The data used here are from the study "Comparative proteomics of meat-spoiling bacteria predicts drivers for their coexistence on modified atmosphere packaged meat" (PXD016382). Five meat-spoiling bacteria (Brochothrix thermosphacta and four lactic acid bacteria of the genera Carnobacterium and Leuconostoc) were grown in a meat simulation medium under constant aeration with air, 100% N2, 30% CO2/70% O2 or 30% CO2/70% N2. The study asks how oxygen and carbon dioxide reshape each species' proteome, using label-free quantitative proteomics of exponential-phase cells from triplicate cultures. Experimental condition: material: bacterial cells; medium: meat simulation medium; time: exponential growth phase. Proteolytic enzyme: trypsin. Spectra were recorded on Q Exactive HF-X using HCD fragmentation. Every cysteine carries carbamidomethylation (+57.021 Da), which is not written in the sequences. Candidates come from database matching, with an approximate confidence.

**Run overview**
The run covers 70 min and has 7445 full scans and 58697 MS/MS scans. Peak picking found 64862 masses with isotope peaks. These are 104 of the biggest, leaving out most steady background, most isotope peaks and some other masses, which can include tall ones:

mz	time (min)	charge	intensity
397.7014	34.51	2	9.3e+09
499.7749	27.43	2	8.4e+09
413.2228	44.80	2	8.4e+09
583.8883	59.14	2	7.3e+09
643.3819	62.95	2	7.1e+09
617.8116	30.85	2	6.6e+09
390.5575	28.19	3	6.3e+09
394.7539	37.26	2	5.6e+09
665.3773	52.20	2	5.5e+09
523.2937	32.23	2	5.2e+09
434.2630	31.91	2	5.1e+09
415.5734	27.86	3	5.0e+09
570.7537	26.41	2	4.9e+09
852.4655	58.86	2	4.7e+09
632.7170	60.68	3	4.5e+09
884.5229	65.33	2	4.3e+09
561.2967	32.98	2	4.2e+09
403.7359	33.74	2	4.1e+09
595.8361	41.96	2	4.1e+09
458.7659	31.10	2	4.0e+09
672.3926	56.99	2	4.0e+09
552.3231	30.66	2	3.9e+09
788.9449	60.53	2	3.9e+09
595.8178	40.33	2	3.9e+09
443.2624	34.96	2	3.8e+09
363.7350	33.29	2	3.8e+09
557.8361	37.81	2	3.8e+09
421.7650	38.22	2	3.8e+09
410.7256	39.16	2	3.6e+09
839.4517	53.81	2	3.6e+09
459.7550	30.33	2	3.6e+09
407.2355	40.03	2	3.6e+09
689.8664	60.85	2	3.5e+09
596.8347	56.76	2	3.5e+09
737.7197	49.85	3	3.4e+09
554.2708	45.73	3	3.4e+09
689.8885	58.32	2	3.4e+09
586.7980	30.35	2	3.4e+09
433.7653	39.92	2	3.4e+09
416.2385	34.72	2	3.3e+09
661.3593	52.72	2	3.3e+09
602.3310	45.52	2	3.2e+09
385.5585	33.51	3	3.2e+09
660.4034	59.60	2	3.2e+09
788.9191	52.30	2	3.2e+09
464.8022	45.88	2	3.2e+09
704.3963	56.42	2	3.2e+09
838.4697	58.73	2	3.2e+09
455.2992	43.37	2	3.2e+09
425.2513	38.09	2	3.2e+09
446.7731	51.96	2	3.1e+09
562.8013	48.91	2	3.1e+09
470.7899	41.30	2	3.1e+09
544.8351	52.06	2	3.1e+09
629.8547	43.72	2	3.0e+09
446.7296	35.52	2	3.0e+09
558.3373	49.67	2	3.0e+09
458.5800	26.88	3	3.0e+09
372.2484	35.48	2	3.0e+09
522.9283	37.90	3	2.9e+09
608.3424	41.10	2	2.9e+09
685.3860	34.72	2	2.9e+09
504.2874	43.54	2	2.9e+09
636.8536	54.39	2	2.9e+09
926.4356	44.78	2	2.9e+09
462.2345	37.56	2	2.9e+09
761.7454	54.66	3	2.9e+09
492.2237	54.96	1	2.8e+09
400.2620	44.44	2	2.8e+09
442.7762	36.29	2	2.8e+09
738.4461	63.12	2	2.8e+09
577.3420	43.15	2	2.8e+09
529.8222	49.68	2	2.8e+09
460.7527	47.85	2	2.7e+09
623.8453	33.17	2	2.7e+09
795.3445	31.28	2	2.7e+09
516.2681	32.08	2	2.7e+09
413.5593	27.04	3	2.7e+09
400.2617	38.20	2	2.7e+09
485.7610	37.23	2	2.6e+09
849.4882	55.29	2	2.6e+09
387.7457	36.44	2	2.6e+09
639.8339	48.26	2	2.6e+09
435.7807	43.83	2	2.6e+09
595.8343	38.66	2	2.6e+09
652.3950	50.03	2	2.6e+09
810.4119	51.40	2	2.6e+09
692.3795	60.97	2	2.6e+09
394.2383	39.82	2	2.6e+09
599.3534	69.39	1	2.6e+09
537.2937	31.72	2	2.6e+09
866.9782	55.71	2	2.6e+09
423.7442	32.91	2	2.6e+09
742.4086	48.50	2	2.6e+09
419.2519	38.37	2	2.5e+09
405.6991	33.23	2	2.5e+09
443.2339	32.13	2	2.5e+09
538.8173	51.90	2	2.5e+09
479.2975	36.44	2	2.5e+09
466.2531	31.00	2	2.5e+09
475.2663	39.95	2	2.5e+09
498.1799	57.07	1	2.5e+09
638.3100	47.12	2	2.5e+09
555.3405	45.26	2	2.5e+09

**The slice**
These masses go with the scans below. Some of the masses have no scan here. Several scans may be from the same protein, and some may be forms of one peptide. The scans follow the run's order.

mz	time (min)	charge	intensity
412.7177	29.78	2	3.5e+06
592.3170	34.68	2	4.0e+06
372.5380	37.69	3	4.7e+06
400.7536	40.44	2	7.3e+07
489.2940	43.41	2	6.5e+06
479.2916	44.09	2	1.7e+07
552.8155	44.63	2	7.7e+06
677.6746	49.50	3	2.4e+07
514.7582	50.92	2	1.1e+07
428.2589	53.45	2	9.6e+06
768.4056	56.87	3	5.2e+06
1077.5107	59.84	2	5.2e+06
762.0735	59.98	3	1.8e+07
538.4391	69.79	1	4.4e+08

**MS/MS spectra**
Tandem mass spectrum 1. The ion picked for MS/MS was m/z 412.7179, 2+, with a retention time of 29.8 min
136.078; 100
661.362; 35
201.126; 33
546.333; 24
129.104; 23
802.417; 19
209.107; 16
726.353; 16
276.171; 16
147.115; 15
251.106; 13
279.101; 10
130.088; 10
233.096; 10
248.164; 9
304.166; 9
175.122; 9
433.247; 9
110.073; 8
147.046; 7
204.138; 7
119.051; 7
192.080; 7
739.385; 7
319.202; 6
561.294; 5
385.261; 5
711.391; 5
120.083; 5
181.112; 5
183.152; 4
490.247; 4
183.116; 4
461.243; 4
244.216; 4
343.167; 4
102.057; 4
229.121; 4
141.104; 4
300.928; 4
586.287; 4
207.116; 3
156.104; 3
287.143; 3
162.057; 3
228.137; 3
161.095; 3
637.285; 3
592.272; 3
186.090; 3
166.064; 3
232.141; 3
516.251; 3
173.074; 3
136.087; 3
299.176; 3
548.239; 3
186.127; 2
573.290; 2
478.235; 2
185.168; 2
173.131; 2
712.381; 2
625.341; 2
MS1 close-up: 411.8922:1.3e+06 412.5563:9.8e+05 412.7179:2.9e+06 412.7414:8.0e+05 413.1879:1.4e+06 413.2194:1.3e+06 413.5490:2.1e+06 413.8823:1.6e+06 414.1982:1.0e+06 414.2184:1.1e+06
Match: YDLNATK (firm, 99%)
From: DUF2479 domain-containing protein (CNY62_01450, A0A1D2KT36)
Interpreted peaks: y1-H2O at 129.104 | y1-NH3 at 130.088 | Imm-Y at 136.078 | y1 at 147.115 | int NA at 186.090 | int DL-CO at 201.126 | int LN at 228.137 | int DL at 229.121 | y2 at 248.164 | a2 at 251.106 | b2 at 279.101 | int LNA at 299.176 | y3 at 319.202 | int DLN at 343.167 | y4 at 433.247 | y5 at 546.333 | y6 at 661.362

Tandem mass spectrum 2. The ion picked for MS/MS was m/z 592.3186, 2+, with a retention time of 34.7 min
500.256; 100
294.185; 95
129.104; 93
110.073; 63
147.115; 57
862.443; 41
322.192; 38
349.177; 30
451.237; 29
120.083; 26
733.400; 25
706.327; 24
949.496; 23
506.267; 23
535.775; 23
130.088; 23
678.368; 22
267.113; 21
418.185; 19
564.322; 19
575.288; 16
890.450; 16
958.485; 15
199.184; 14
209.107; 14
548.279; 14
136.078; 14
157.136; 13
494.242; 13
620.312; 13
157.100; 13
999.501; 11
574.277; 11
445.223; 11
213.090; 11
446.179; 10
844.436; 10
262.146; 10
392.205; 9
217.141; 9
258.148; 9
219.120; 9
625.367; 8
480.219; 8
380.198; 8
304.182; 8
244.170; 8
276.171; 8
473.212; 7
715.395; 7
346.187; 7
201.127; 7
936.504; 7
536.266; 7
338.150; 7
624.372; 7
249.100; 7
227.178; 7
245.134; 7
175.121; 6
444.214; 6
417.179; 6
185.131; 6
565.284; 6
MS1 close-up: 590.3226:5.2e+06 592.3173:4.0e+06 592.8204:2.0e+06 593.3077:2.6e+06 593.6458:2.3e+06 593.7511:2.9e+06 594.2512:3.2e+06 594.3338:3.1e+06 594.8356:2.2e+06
Match: LAHEINPDFK (firm, 99%)
From: 6-phospho-beta-glucosidase (CNY62_04775, A0A1D2KK68)
Interpreted peaks: Imm-H at 110.073 | Imm-F at 120.083 | y1-H2O at 129.104 | y1-NH3 at 130.088 | y1 at 147.115 | a2 at 157.136 | b2 at 185.131 | int AH at 209.107 | int PD at 213.090 | int HE-H2O at 249.100 | int HE at 267.113 | y2 at 294.185 | b3-H2O at 304.182 | b3 at 322.192 | int AHE at 338.150 | int HEI at 380.198 | b4 at 451.237 | int HEIN at 494.242 | y8++ at 500.256 | y4 at 506.267 | y9++ at 535.775 | b5 at 564.322 | y5 at 620.312 | b6 at 678.368 | y6 at 733.400 | y7-H2O at 844.436 | y7 at 862.443 | b8 at 890.450 | y8 at 999.501

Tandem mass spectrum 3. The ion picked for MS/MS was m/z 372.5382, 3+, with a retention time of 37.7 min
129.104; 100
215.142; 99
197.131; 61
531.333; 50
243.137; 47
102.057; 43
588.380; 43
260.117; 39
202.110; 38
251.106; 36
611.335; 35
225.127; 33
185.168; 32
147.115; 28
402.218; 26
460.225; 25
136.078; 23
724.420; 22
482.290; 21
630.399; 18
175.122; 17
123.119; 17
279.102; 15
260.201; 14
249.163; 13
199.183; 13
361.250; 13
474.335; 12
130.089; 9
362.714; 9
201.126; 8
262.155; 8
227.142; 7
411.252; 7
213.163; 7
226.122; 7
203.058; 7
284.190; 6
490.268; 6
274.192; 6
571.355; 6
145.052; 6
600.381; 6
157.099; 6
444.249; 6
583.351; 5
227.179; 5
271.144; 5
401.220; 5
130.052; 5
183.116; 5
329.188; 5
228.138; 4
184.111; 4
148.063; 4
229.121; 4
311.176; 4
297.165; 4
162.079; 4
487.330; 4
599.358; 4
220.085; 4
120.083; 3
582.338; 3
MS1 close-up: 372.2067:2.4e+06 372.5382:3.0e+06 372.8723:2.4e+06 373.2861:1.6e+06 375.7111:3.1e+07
Match: IDYLEAHVR (good, 90%)
From: 6-phospho-beta-glucosidase (CNY62_04775, A0A1D2KK68)
Interpreted peaks: Imm-E at 102.057 | Imm-Y at 136.078 | y1 at 175.122 | a2 at 201.126 | b2 at 229.121 | y2 at 274.192 | y5-H2O++ at 297.165 | y6++ at 362.714 | y3 at 411.252 | y7++ at 444.249 | y4 at 482.290 | y5 at 611.335 | y6 at 724.420

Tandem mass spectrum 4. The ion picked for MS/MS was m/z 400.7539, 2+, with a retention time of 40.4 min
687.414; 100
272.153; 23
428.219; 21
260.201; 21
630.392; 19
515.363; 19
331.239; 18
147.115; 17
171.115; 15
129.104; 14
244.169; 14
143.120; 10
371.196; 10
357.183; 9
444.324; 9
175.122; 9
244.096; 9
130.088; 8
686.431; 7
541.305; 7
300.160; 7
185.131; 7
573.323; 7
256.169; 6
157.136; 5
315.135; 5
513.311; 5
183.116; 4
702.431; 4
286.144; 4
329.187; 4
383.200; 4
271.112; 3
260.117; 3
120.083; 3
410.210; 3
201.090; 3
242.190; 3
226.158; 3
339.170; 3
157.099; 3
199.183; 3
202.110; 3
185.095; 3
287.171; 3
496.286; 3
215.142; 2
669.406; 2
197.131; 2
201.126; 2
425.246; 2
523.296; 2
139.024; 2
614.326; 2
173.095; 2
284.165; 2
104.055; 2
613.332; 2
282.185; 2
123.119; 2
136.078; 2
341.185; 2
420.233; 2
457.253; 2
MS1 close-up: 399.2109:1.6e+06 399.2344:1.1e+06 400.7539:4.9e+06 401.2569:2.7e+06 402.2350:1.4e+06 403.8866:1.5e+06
Match: GLDIAAIK (tentative, 60%); GLDAIAIK (speculative, 10%)
The peaks leave doubt about the order of one residue pair.
From: DNA-directed RNA polymerase subunit beta' (rpoC, A0AAW9JXY1, Carnobacterium maltaromaticum), if the peptide is right
Interpreted peaks (top candidate): y1-H2O at 129.104 | y1-NH3 at 130.088 | a2 at 143.120 | y1 at 147.115 | b2 at 171.115 | y2-H2O at 242.190 | int IAA at 256.169 | y2 at 260.201 | b3 at 286.144 | int DIA at 300.160 | y3 at 331.239 | int DIAA at 371.196 | a6 at 513.311 | y5 at 515.363 | b6-H2O at 523.296 | b6 at 541.305 | y6 at 630.392

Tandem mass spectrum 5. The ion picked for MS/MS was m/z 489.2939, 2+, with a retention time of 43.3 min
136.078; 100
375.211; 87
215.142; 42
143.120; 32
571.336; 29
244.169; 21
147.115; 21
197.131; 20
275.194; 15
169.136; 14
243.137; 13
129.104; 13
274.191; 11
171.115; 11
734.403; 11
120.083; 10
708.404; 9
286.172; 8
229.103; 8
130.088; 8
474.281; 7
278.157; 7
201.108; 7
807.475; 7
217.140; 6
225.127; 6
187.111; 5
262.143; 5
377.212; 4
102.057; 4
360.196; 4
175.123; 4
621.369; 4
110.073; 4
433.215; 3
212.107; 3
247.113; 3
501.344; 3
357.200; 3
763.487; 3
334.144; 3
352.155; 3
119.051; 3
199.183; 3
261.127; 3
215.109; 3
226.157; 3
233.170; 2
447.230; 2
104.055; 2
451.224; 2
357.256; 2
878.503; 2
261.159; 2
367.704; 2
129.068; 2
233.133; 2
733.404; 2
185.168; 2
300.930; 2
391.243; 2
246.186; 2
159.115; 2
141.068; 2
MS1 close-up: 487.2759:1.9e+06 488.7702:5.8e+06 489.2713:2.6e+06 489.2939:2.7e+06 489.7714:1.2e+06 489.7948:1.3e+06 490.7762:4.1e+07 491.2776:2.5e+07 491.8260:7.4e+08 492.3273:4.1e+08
Match: GIVSYTIPK (firm, 99%)
From: DUF2479 domain-containing protein (CNY62_01450, A0A1D2KT36)
Interpreted peaks: y1-H2O at 129.104 | y1-NH3 at 130.088 | Imm-Y at 136.078 | a2 at 143.120 | y1 at 147.115 | b2 at 171.115 | y2-H2O at 226.157 | y2 at 244.169 | int SYT-H2O at 334.144 | int SYT at 352.155 | y3 at 357.256 | int VSYT at 451.224 | y5 at 621.369 | y6 at 708.404 | y7 at 807.475

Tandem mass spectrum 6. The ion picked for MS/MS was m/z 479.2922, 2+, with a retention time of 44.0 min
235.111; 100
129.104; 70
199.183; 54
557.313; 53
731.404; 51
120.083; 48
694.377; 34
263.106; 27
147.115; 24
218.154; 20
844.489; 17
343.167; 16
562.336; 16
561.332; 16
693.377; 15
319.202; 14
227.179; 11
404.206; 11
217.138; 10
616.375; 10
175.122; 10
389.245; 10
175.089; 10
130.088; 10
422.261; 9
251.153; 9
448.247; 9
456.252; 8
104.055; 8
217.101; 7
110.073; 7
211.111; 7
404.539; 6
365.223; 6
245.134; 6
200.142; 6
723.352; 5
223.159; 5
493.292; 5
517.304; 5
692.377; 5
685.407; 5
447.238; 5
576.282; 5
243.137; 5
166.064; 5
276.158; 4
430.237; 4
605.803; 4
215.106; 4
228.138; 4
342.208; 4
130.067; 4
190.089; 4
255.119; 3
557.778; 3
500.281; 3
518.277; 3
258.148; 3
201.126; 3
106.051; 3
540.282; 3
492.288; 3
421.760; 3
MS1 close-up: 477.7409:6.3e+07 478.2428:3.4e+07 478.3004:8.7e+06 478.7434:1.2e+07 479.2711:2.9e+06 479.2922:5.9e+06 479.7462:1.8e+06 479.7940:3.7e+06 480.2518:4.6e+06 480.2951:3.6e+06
Match: LLDVQLEK (firm, 99%)
From: DNA-directed RNA polymerase subunit beta' (rpoC, A0AAW9JXY1, Carnobacterium maltaromaticum)
Interpreted peaks: y1-H2O at 129.104 | y1-NH3 at 130.088 | y1 at 147.115 | a2 at 199.183 | b2 at 227.179 | y2-H2O at 258.148 | y2 at 276.158 | b3 at 342.208 | int DVQ at 343.167 | y3 at 389.245 | int LDVQ at 456.252 | y4-NH3 at 500.281 | y4 at 517.304 | y5 at 616.375 | y6 at 731.404 | y7 at 844.489
Probable co-eluting peptide: DFMLETAK (2+), giving y2 at 218.154 | b2 at 263.106 | y3 at 319.202 | y4 at 448.247 | y5 at 561.332 | y6 at 692.377

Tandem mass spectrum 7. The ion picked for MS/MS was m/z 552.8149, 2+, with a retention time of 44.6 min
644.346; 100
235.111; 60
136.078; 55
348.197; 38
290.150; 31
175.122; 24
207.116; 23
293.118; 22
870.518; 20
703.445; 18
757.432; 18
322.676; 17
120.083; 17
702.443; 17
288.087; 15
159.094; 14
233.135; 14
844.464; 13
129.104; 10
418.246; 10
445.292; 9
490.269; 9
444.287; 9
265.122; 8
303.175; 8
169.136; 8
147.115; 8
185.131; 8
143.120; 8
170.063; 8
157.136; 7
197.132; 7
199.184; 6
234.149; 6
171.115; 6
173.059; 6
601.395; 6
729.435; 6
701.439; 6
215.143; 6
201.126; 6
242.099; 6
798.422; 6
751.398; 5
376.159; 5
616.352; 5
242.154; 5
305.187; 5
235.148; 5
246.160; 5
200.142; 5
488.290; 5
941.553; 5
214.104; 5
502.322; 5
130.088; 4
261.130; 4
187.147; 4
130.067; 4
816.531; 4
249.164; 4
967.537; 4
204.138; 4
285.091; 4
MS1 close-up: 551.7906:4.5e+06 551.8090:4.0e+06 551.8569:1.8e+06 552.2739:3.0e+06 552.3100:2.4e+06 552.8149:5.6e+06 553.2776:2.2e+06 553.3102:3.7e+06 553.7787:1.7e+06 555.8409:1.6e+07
Match: YALLPESGVR (firm, 99%)
From: DUF2479 domain-containing protein (CNY62_01450, A0A1D2KT36)
Interpreted peaks: Imm-Y at 136.078 | int AL-CO at 157.136 | y1 at 175.122 | int AL at 185.131 | a2 at 207.116 | b2 at 235.111 | y6++ at 322.676 | b3 at 348.197 | y4 at 418.246 | y6 at 644.346 | y7 at 757.432 | y8 at 870.518 | y9 at 941.553

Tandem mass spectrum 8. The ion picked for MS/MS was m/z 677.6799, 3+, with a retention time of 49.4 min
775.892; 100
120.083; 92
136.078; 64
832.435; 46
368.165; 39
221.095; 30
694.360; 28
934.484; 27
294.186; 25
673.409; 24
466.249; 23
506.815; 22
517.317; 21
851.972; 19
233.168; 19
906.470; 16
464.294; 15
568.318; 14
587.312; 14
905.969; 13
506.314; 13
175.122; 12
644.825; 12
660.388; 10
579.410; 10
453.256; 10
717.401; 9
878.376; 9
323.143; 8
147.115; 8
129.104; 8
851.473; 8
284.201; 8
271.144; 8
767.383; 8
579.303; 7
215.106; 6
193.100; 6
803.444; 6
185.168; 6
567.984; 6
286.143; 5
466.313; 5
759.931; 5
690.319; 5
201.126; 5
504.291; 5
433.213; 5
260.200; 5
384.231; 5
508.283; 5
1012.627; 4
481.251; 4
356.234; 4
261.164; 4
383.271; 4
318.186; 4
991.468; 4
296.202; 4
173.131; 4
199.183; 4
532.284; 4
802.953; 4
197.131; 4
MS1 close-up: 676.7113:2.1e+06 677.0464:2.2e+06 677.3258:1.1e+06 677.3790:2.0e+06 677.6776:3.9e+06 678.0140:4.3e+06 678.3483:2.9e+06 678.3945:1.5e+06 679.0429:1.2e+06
Match: YGFIYVDRDNDGVGTLAR (firm, 99%)
From: 6-phospho-beta-glucosidase (CNY62_04775, A0A1D2KK68)
Interpreted peaks: Imm-F at 120.083 | Imm-Y at 136.078 | y1 at 175.122 | a2 at 193.100 | int VD at 215.106 | b2 at 221.095 | int FI-CO at 233.168 | int FI at 261.164 | int GFI at 318.186 | b3 at 368.165 | a4 at 453.256 | b4 at 481.251 | y5 at 517.317 | y11++ at 587.312 | y12++ at 644.825 | y7 at 673.409 | y13++ at 694.360 | y14-NH3++ at 767.383 | y14++ at 775.892 | y15++ at 832.435 | y16++ at 905.969 | y16++ 13C at 906.470 | y17++ at 934.484

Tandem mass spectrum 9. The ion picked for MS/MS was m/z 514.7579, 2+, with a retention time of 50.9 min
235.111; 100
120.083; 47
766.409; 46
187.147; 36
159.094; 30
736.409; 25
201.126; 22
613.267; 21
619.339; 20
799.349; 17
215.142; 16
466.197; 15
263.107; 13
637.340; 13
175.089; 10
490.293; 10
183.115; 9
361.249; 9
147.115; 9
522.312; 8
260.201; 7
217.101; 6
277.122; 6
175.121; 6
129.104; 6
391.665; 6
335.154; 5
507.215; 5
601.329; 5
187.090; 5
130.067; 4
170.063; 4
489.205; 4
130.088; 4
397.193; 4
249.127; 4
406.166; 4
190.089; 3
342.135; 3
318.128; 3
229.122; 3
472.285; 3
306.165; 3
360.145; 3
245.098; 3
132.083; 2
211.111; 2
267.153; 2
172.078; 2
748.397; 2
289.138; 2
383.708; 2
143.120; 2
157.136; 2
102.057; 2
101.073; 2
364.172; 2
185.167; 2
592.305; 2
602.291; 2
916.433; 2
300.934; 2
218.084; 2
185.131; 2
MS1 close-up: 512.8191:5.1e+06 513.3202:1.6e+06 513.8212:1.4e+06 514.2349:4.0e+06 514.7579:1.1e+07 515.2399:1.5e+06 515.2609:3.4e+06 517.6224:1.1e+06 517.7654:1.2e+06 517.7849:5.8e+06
Match: DFFEETLK (firm, 99%)
From: DUF2479 domain-containing protein (CNY62_01450, A0A1D2KT36)
Interpreted peaks: Imm-E at 102.057 | Imm-F at 120.083 | y1-H2O at 129.104 | y1-NH3 at 130.088 | y1 at 147.115 | int TL-CO at 187.147 | int TL at 215.142 | a2 at 235.111 | b2-H2O at 245.098 | int FE-CO at 249.127 | y2 at 260.201 | b2 at 263.107 | int FE at 277.122 | int EET-H2O at 342.135 | int EET at 360.145 | y3 at 361.249 | y6++ at 383.708 | int FEE at 406.166 | y4-H2O at 472.285 | y4 at 490.293 | int FEET at 507.215 | y5-H2O at 601.329 | y5 at 619.339 | y6-H2O at 748.397 | y6 at 766.409

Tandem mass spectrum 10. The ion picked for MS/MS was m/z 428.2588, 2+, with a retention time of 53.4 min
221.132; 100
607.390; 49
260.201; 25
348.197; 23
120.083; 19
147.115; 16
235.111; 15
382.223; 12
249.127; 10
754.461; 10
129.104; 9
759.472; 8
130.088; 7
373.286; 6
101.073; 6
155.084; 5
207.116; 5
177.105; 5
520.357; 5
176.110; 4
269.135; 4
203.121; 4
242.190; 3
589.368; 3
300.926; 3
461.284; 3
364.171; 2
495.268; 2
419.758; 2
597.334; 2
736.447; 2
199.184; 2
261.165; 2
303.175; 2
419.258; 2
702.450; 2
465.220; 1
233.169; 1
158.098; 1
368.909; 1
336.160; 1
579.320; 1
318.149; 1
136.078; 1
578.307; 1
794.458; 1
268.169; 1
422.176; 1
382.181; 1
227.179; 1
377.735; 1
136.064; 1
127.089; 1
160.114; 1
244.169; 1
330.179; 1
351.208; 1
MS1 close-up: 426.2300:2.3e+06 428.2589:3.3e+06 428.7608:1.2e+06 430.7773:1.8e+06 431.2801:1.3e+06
Match: TFSFIIK (firm, 99%)
From: DUF2479 domain-containing protein (CNY62_01450, A0A1D2KT36)
Interpreted peaks: Imm-F at 120.083 | y1-H2O at 129.104 | y1-NH3 at 130.088 | y1 at 147.115 | int II-CO at 199.184 | int FS-CO at 207.116 | a2 at 221.132 | int II at 227.179 | int FI-CO at 233.169 | int FS at 235.111 | y2-H2O at 242.190 | b2 at 249.127 | y2 at 260.201 | int FI at 261.165 | b3-H2O at 318.149 | b3 at 336.160 | int SFI at 348.197 | int FSF-H2O at 364.171 | y3 at 373.286 | y6++ at 377.735 | int FSF at 382.181 | precursor-H2O++ at 419.258 | int SFII at 461.284 | b4-H2O at 465.220 | int FSFI at 495.268 | y4 at 520.357 | b5-H2O at 578.307 | y5 at 607.390 | y6-H2O at 736.447 | y6 at 754.461

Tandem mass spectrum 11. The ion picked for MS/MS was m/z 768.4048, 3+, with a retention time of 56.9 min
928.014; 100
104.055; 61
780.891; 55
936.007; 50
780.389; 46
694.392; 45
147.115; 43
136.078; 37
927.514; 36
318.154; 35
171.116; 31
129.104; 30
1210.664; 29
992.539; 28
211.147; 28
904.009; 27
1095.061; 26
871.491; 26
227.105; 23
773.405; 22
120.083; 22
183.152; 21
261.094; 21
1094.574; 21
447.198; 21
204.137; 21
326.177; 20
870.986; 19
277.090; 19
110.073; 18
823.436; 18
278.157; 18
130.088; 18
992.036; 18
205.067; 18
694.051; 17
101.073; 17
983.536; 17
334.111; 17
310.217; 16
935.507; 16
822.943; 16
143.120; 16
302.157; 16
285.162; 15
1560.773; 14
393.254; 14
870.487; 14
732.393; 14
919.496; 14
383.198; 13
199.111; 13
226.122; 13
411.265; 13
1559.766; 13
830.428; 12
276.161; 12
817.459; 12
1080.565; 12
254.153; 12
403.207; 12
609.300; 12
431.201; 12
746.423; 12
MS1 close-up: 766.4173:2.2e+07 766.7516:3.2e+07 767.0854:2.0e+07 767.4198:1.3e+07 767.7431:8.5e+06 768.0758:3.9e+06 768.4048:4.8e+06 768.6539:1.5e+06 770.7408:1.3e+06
Match: LGM[Oxidation]EPLVTIN[Deamidated]HFDTPVELMK isolated at M+2 (tentative, 45%); LGM[Oxidation]EPLVTINHFDTPVELMK isolated at M+3 (speculative, 25%); LGMEPLVTINH[Oxidation]FDTPVELMK isolated at M+3 (speculative, 10%)
From: 6-phospho-beta-glucosidase (CNY62_04775, A0A1D2KK68), if the peptide is right
Interpreted peaks (top candidate): Imm-M at 104.055 | Imm-H at 110.073 | Imm-F at 120.083 | y1-H2O at 129.104 | y1-NH3 at 130.088 | a2 at 143.120 | y1 at 147.115 | b2 at 171.116 | b3-CH4SO at 254.153 | y2 at 278.157 | b3 at 318.154 | b4-CH4SO at 383.198 | b4 at 447.198 | y13++ at 773.405 | y7 at 817.459 | y16-NH3++ at 919.496

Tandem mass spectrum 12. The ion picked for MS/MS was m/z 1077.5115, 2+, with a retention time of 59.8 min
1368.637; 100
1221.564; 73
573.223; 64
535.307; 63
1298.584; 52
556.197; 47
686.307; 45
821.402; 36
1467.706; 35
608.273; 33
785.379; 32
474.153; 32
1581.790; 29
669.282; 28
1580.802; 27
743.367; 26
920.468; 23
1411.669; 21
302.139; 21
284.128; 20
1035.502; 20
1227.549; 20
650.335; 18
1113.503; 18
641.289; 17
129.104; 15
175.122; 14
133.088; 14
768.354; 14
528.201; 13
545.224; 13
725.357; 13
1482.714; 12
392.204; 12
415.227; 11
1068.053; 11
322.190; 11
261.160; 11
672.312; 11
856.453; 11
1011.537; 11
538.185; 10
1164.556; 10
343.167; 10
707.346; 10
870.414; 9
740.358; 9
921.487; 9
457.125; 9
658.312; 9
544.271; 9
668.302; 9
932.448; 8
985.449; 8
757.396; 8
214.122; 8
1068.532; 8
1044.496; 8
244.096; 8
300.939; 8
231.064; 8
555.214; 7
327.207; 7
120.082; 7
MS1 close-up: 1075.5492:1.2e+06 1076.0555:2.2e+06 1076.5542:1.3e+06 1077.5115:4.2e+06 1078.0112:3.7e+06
Match: ATEIEQAIANGADYVSEMNK (good, 90%)
From: DUF2479 domain-containing protein (CNY62_01450, A0A1D2KT36)
Interpreted peaks: y1-H2O at 129.104 | int GAD at 244.096 | y2 at 261.160 | b3-H2O at 284.128 | b3 at 302.139 | y3 at 392.204 | b4 at 415.227 | b5 at 544.271 | y5 at 608.273 | y12-NH3++ at 641.289 | y6 at 707.346 | b7-H2O at 725.357 | b7 at 743.367 | b8 at 856.453 | y7 at 870.414 | y8 at 985.449 | y10 at 1113.503 | y11 at 1227.549 | y12 at 1298.584 | y13 at 1411.669 | y14 at 1482.714

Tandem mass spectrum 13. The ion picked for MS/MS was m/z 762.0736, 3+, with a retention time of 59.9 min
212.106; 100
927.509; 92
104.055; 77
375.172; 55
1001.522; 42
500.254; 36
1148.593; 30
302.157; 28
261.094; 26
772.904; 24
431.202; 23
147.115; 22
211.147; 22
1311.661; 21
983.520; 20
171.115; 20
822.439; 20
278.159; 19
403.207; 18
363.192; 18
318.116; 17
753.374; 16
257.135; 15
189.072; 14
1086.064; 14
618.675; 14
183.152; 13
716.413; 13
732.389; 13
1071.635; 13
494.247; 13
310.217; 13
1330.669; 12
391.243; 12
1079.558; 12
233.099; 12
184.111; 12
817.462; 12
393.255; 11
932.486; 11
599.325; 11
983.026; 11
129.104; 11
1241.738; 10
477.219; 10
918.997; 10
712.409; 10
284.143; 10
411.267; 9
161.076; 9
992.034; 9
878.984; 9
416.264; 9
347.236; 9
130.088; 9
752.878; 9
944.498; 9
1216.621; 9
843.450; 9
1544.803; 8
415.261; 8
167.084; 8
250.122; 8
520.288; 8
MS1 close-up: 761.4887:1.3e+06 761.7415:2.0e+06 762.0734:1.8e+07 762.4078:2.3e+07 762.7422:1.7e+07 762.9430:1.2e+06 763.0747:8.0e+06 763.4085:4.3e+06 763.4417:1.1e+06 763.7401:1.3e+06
Match: LGMEPLVTINHFDTPVELMK (firm, 99%)
From: 6-phospho-beta-glucosidase (CNY62_04775, A0A1D2KK68)
Interpreted peaks: Imm-M at 104.055 | y1-H2O at 129.104 | y1-NH3 at 130.088 | y1 at 147.115 | int GM-CO at 161.076 | b2 at 171.115 | int PL-CO at 183.152 | int GM at 189.072 | int PL at 211.147 | int ME-CO at 233.099 | int ME at 261.094 | y2 at 278.159 | b3 at 302.157 | int PLV at 310.217 | int GME at 318.116 | y3 at 391.243 | a4 at 403.207 | int PLVT at 411.267 | b4 at 431.202 | y4 at 520.288 | y6 at 716.413 | y13++ at 772.904 | y7 at 817.462 | y14++ at 822.439 | y15++ at 878.984 | y16-NH3++ at 918.997 | y16++ at 927.509 | y8 at 932.486 | y17-H2O++ at 983.026 | y17-NH3++ at 983.520 | y17++ at 992.034 | y9 at 1079.558 | y19++ at 1086.064 | y10 at 1216.621 | y11 at 1330.669 | y13 at 1544.803

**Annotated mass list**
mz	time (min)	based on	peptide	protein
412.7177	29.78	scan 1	YDLNATK	DUF2479 domain-containing protein (A0A1D2KT36)
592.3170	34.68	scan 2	LAHEINPDFK	6-phospho-beta-glucosidase (A0A1D2KK68)
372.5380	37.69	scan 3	IDYLEAHVR	6-phospho-beta-glucosidase (A0A1D2KK68)
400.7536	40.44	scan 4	GLDIAAIK (uncertain)	rpoC, if the peptide is right
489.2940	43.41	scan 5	GIVSYTIPK	DUF2479 domain-containing protein (A0A1D2KT36)
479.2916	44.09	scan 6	LLDVQLEK	rpoC
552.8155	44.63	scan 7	YALLPESGVR	DUF2479 domain-containing protein (A0A1D2KT36)
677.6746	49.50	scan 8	YGFIYVDRDNDGVGTLAR	6-phospho-beta-glucosidase (A0A1D2KK68)
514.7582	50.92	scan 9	DFFEETLK	DUF2479 domain-containing protein (A0A1D2KT36)
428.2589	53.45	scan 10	TFSFIIK	DUF2479 domain-containing protein (A0A1D2KT36)
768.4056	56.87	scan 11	LGM[Oxidation]EPLVTIN[Deamidated]HFDTPVELMK isolated at M+2 (only a guess)	6-phospho-beta-glucosidase (A0A1D2KK68), if the peptide is right
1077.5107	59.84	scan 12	ATEIEQAIANGADYVSEMNK	DUF2479 domain-containing protein (A0A1D2KT36)
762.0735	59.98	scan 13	LGMEPLVTINHFDTPVELMK	6-phospho-beta-glucosidase (A0A1D2KK68)
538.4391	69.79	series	likely an ethoxylated polymer, one of a series with steps of C2H4O	-

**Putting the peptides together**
- Scans 1, 5, 7, 9, 10 and 12: 6 peptides of DUF2479 domain-containing protein (CNY62_01450, A0A1D2KT36). These scans cover residues 81-89, 115-121, 151-170, 263-277 and 352-361 of its 565 residues.
- Scans 2, 3, 8 and 13: 4 peptides of 6-phospho-beta-glucosidase (CNY62_04775, A0A1D2KK68). These scans cover residues 125-144, 224-233, 395-403 and 438-455 of its 483 residues. Scan 11 may belong here too.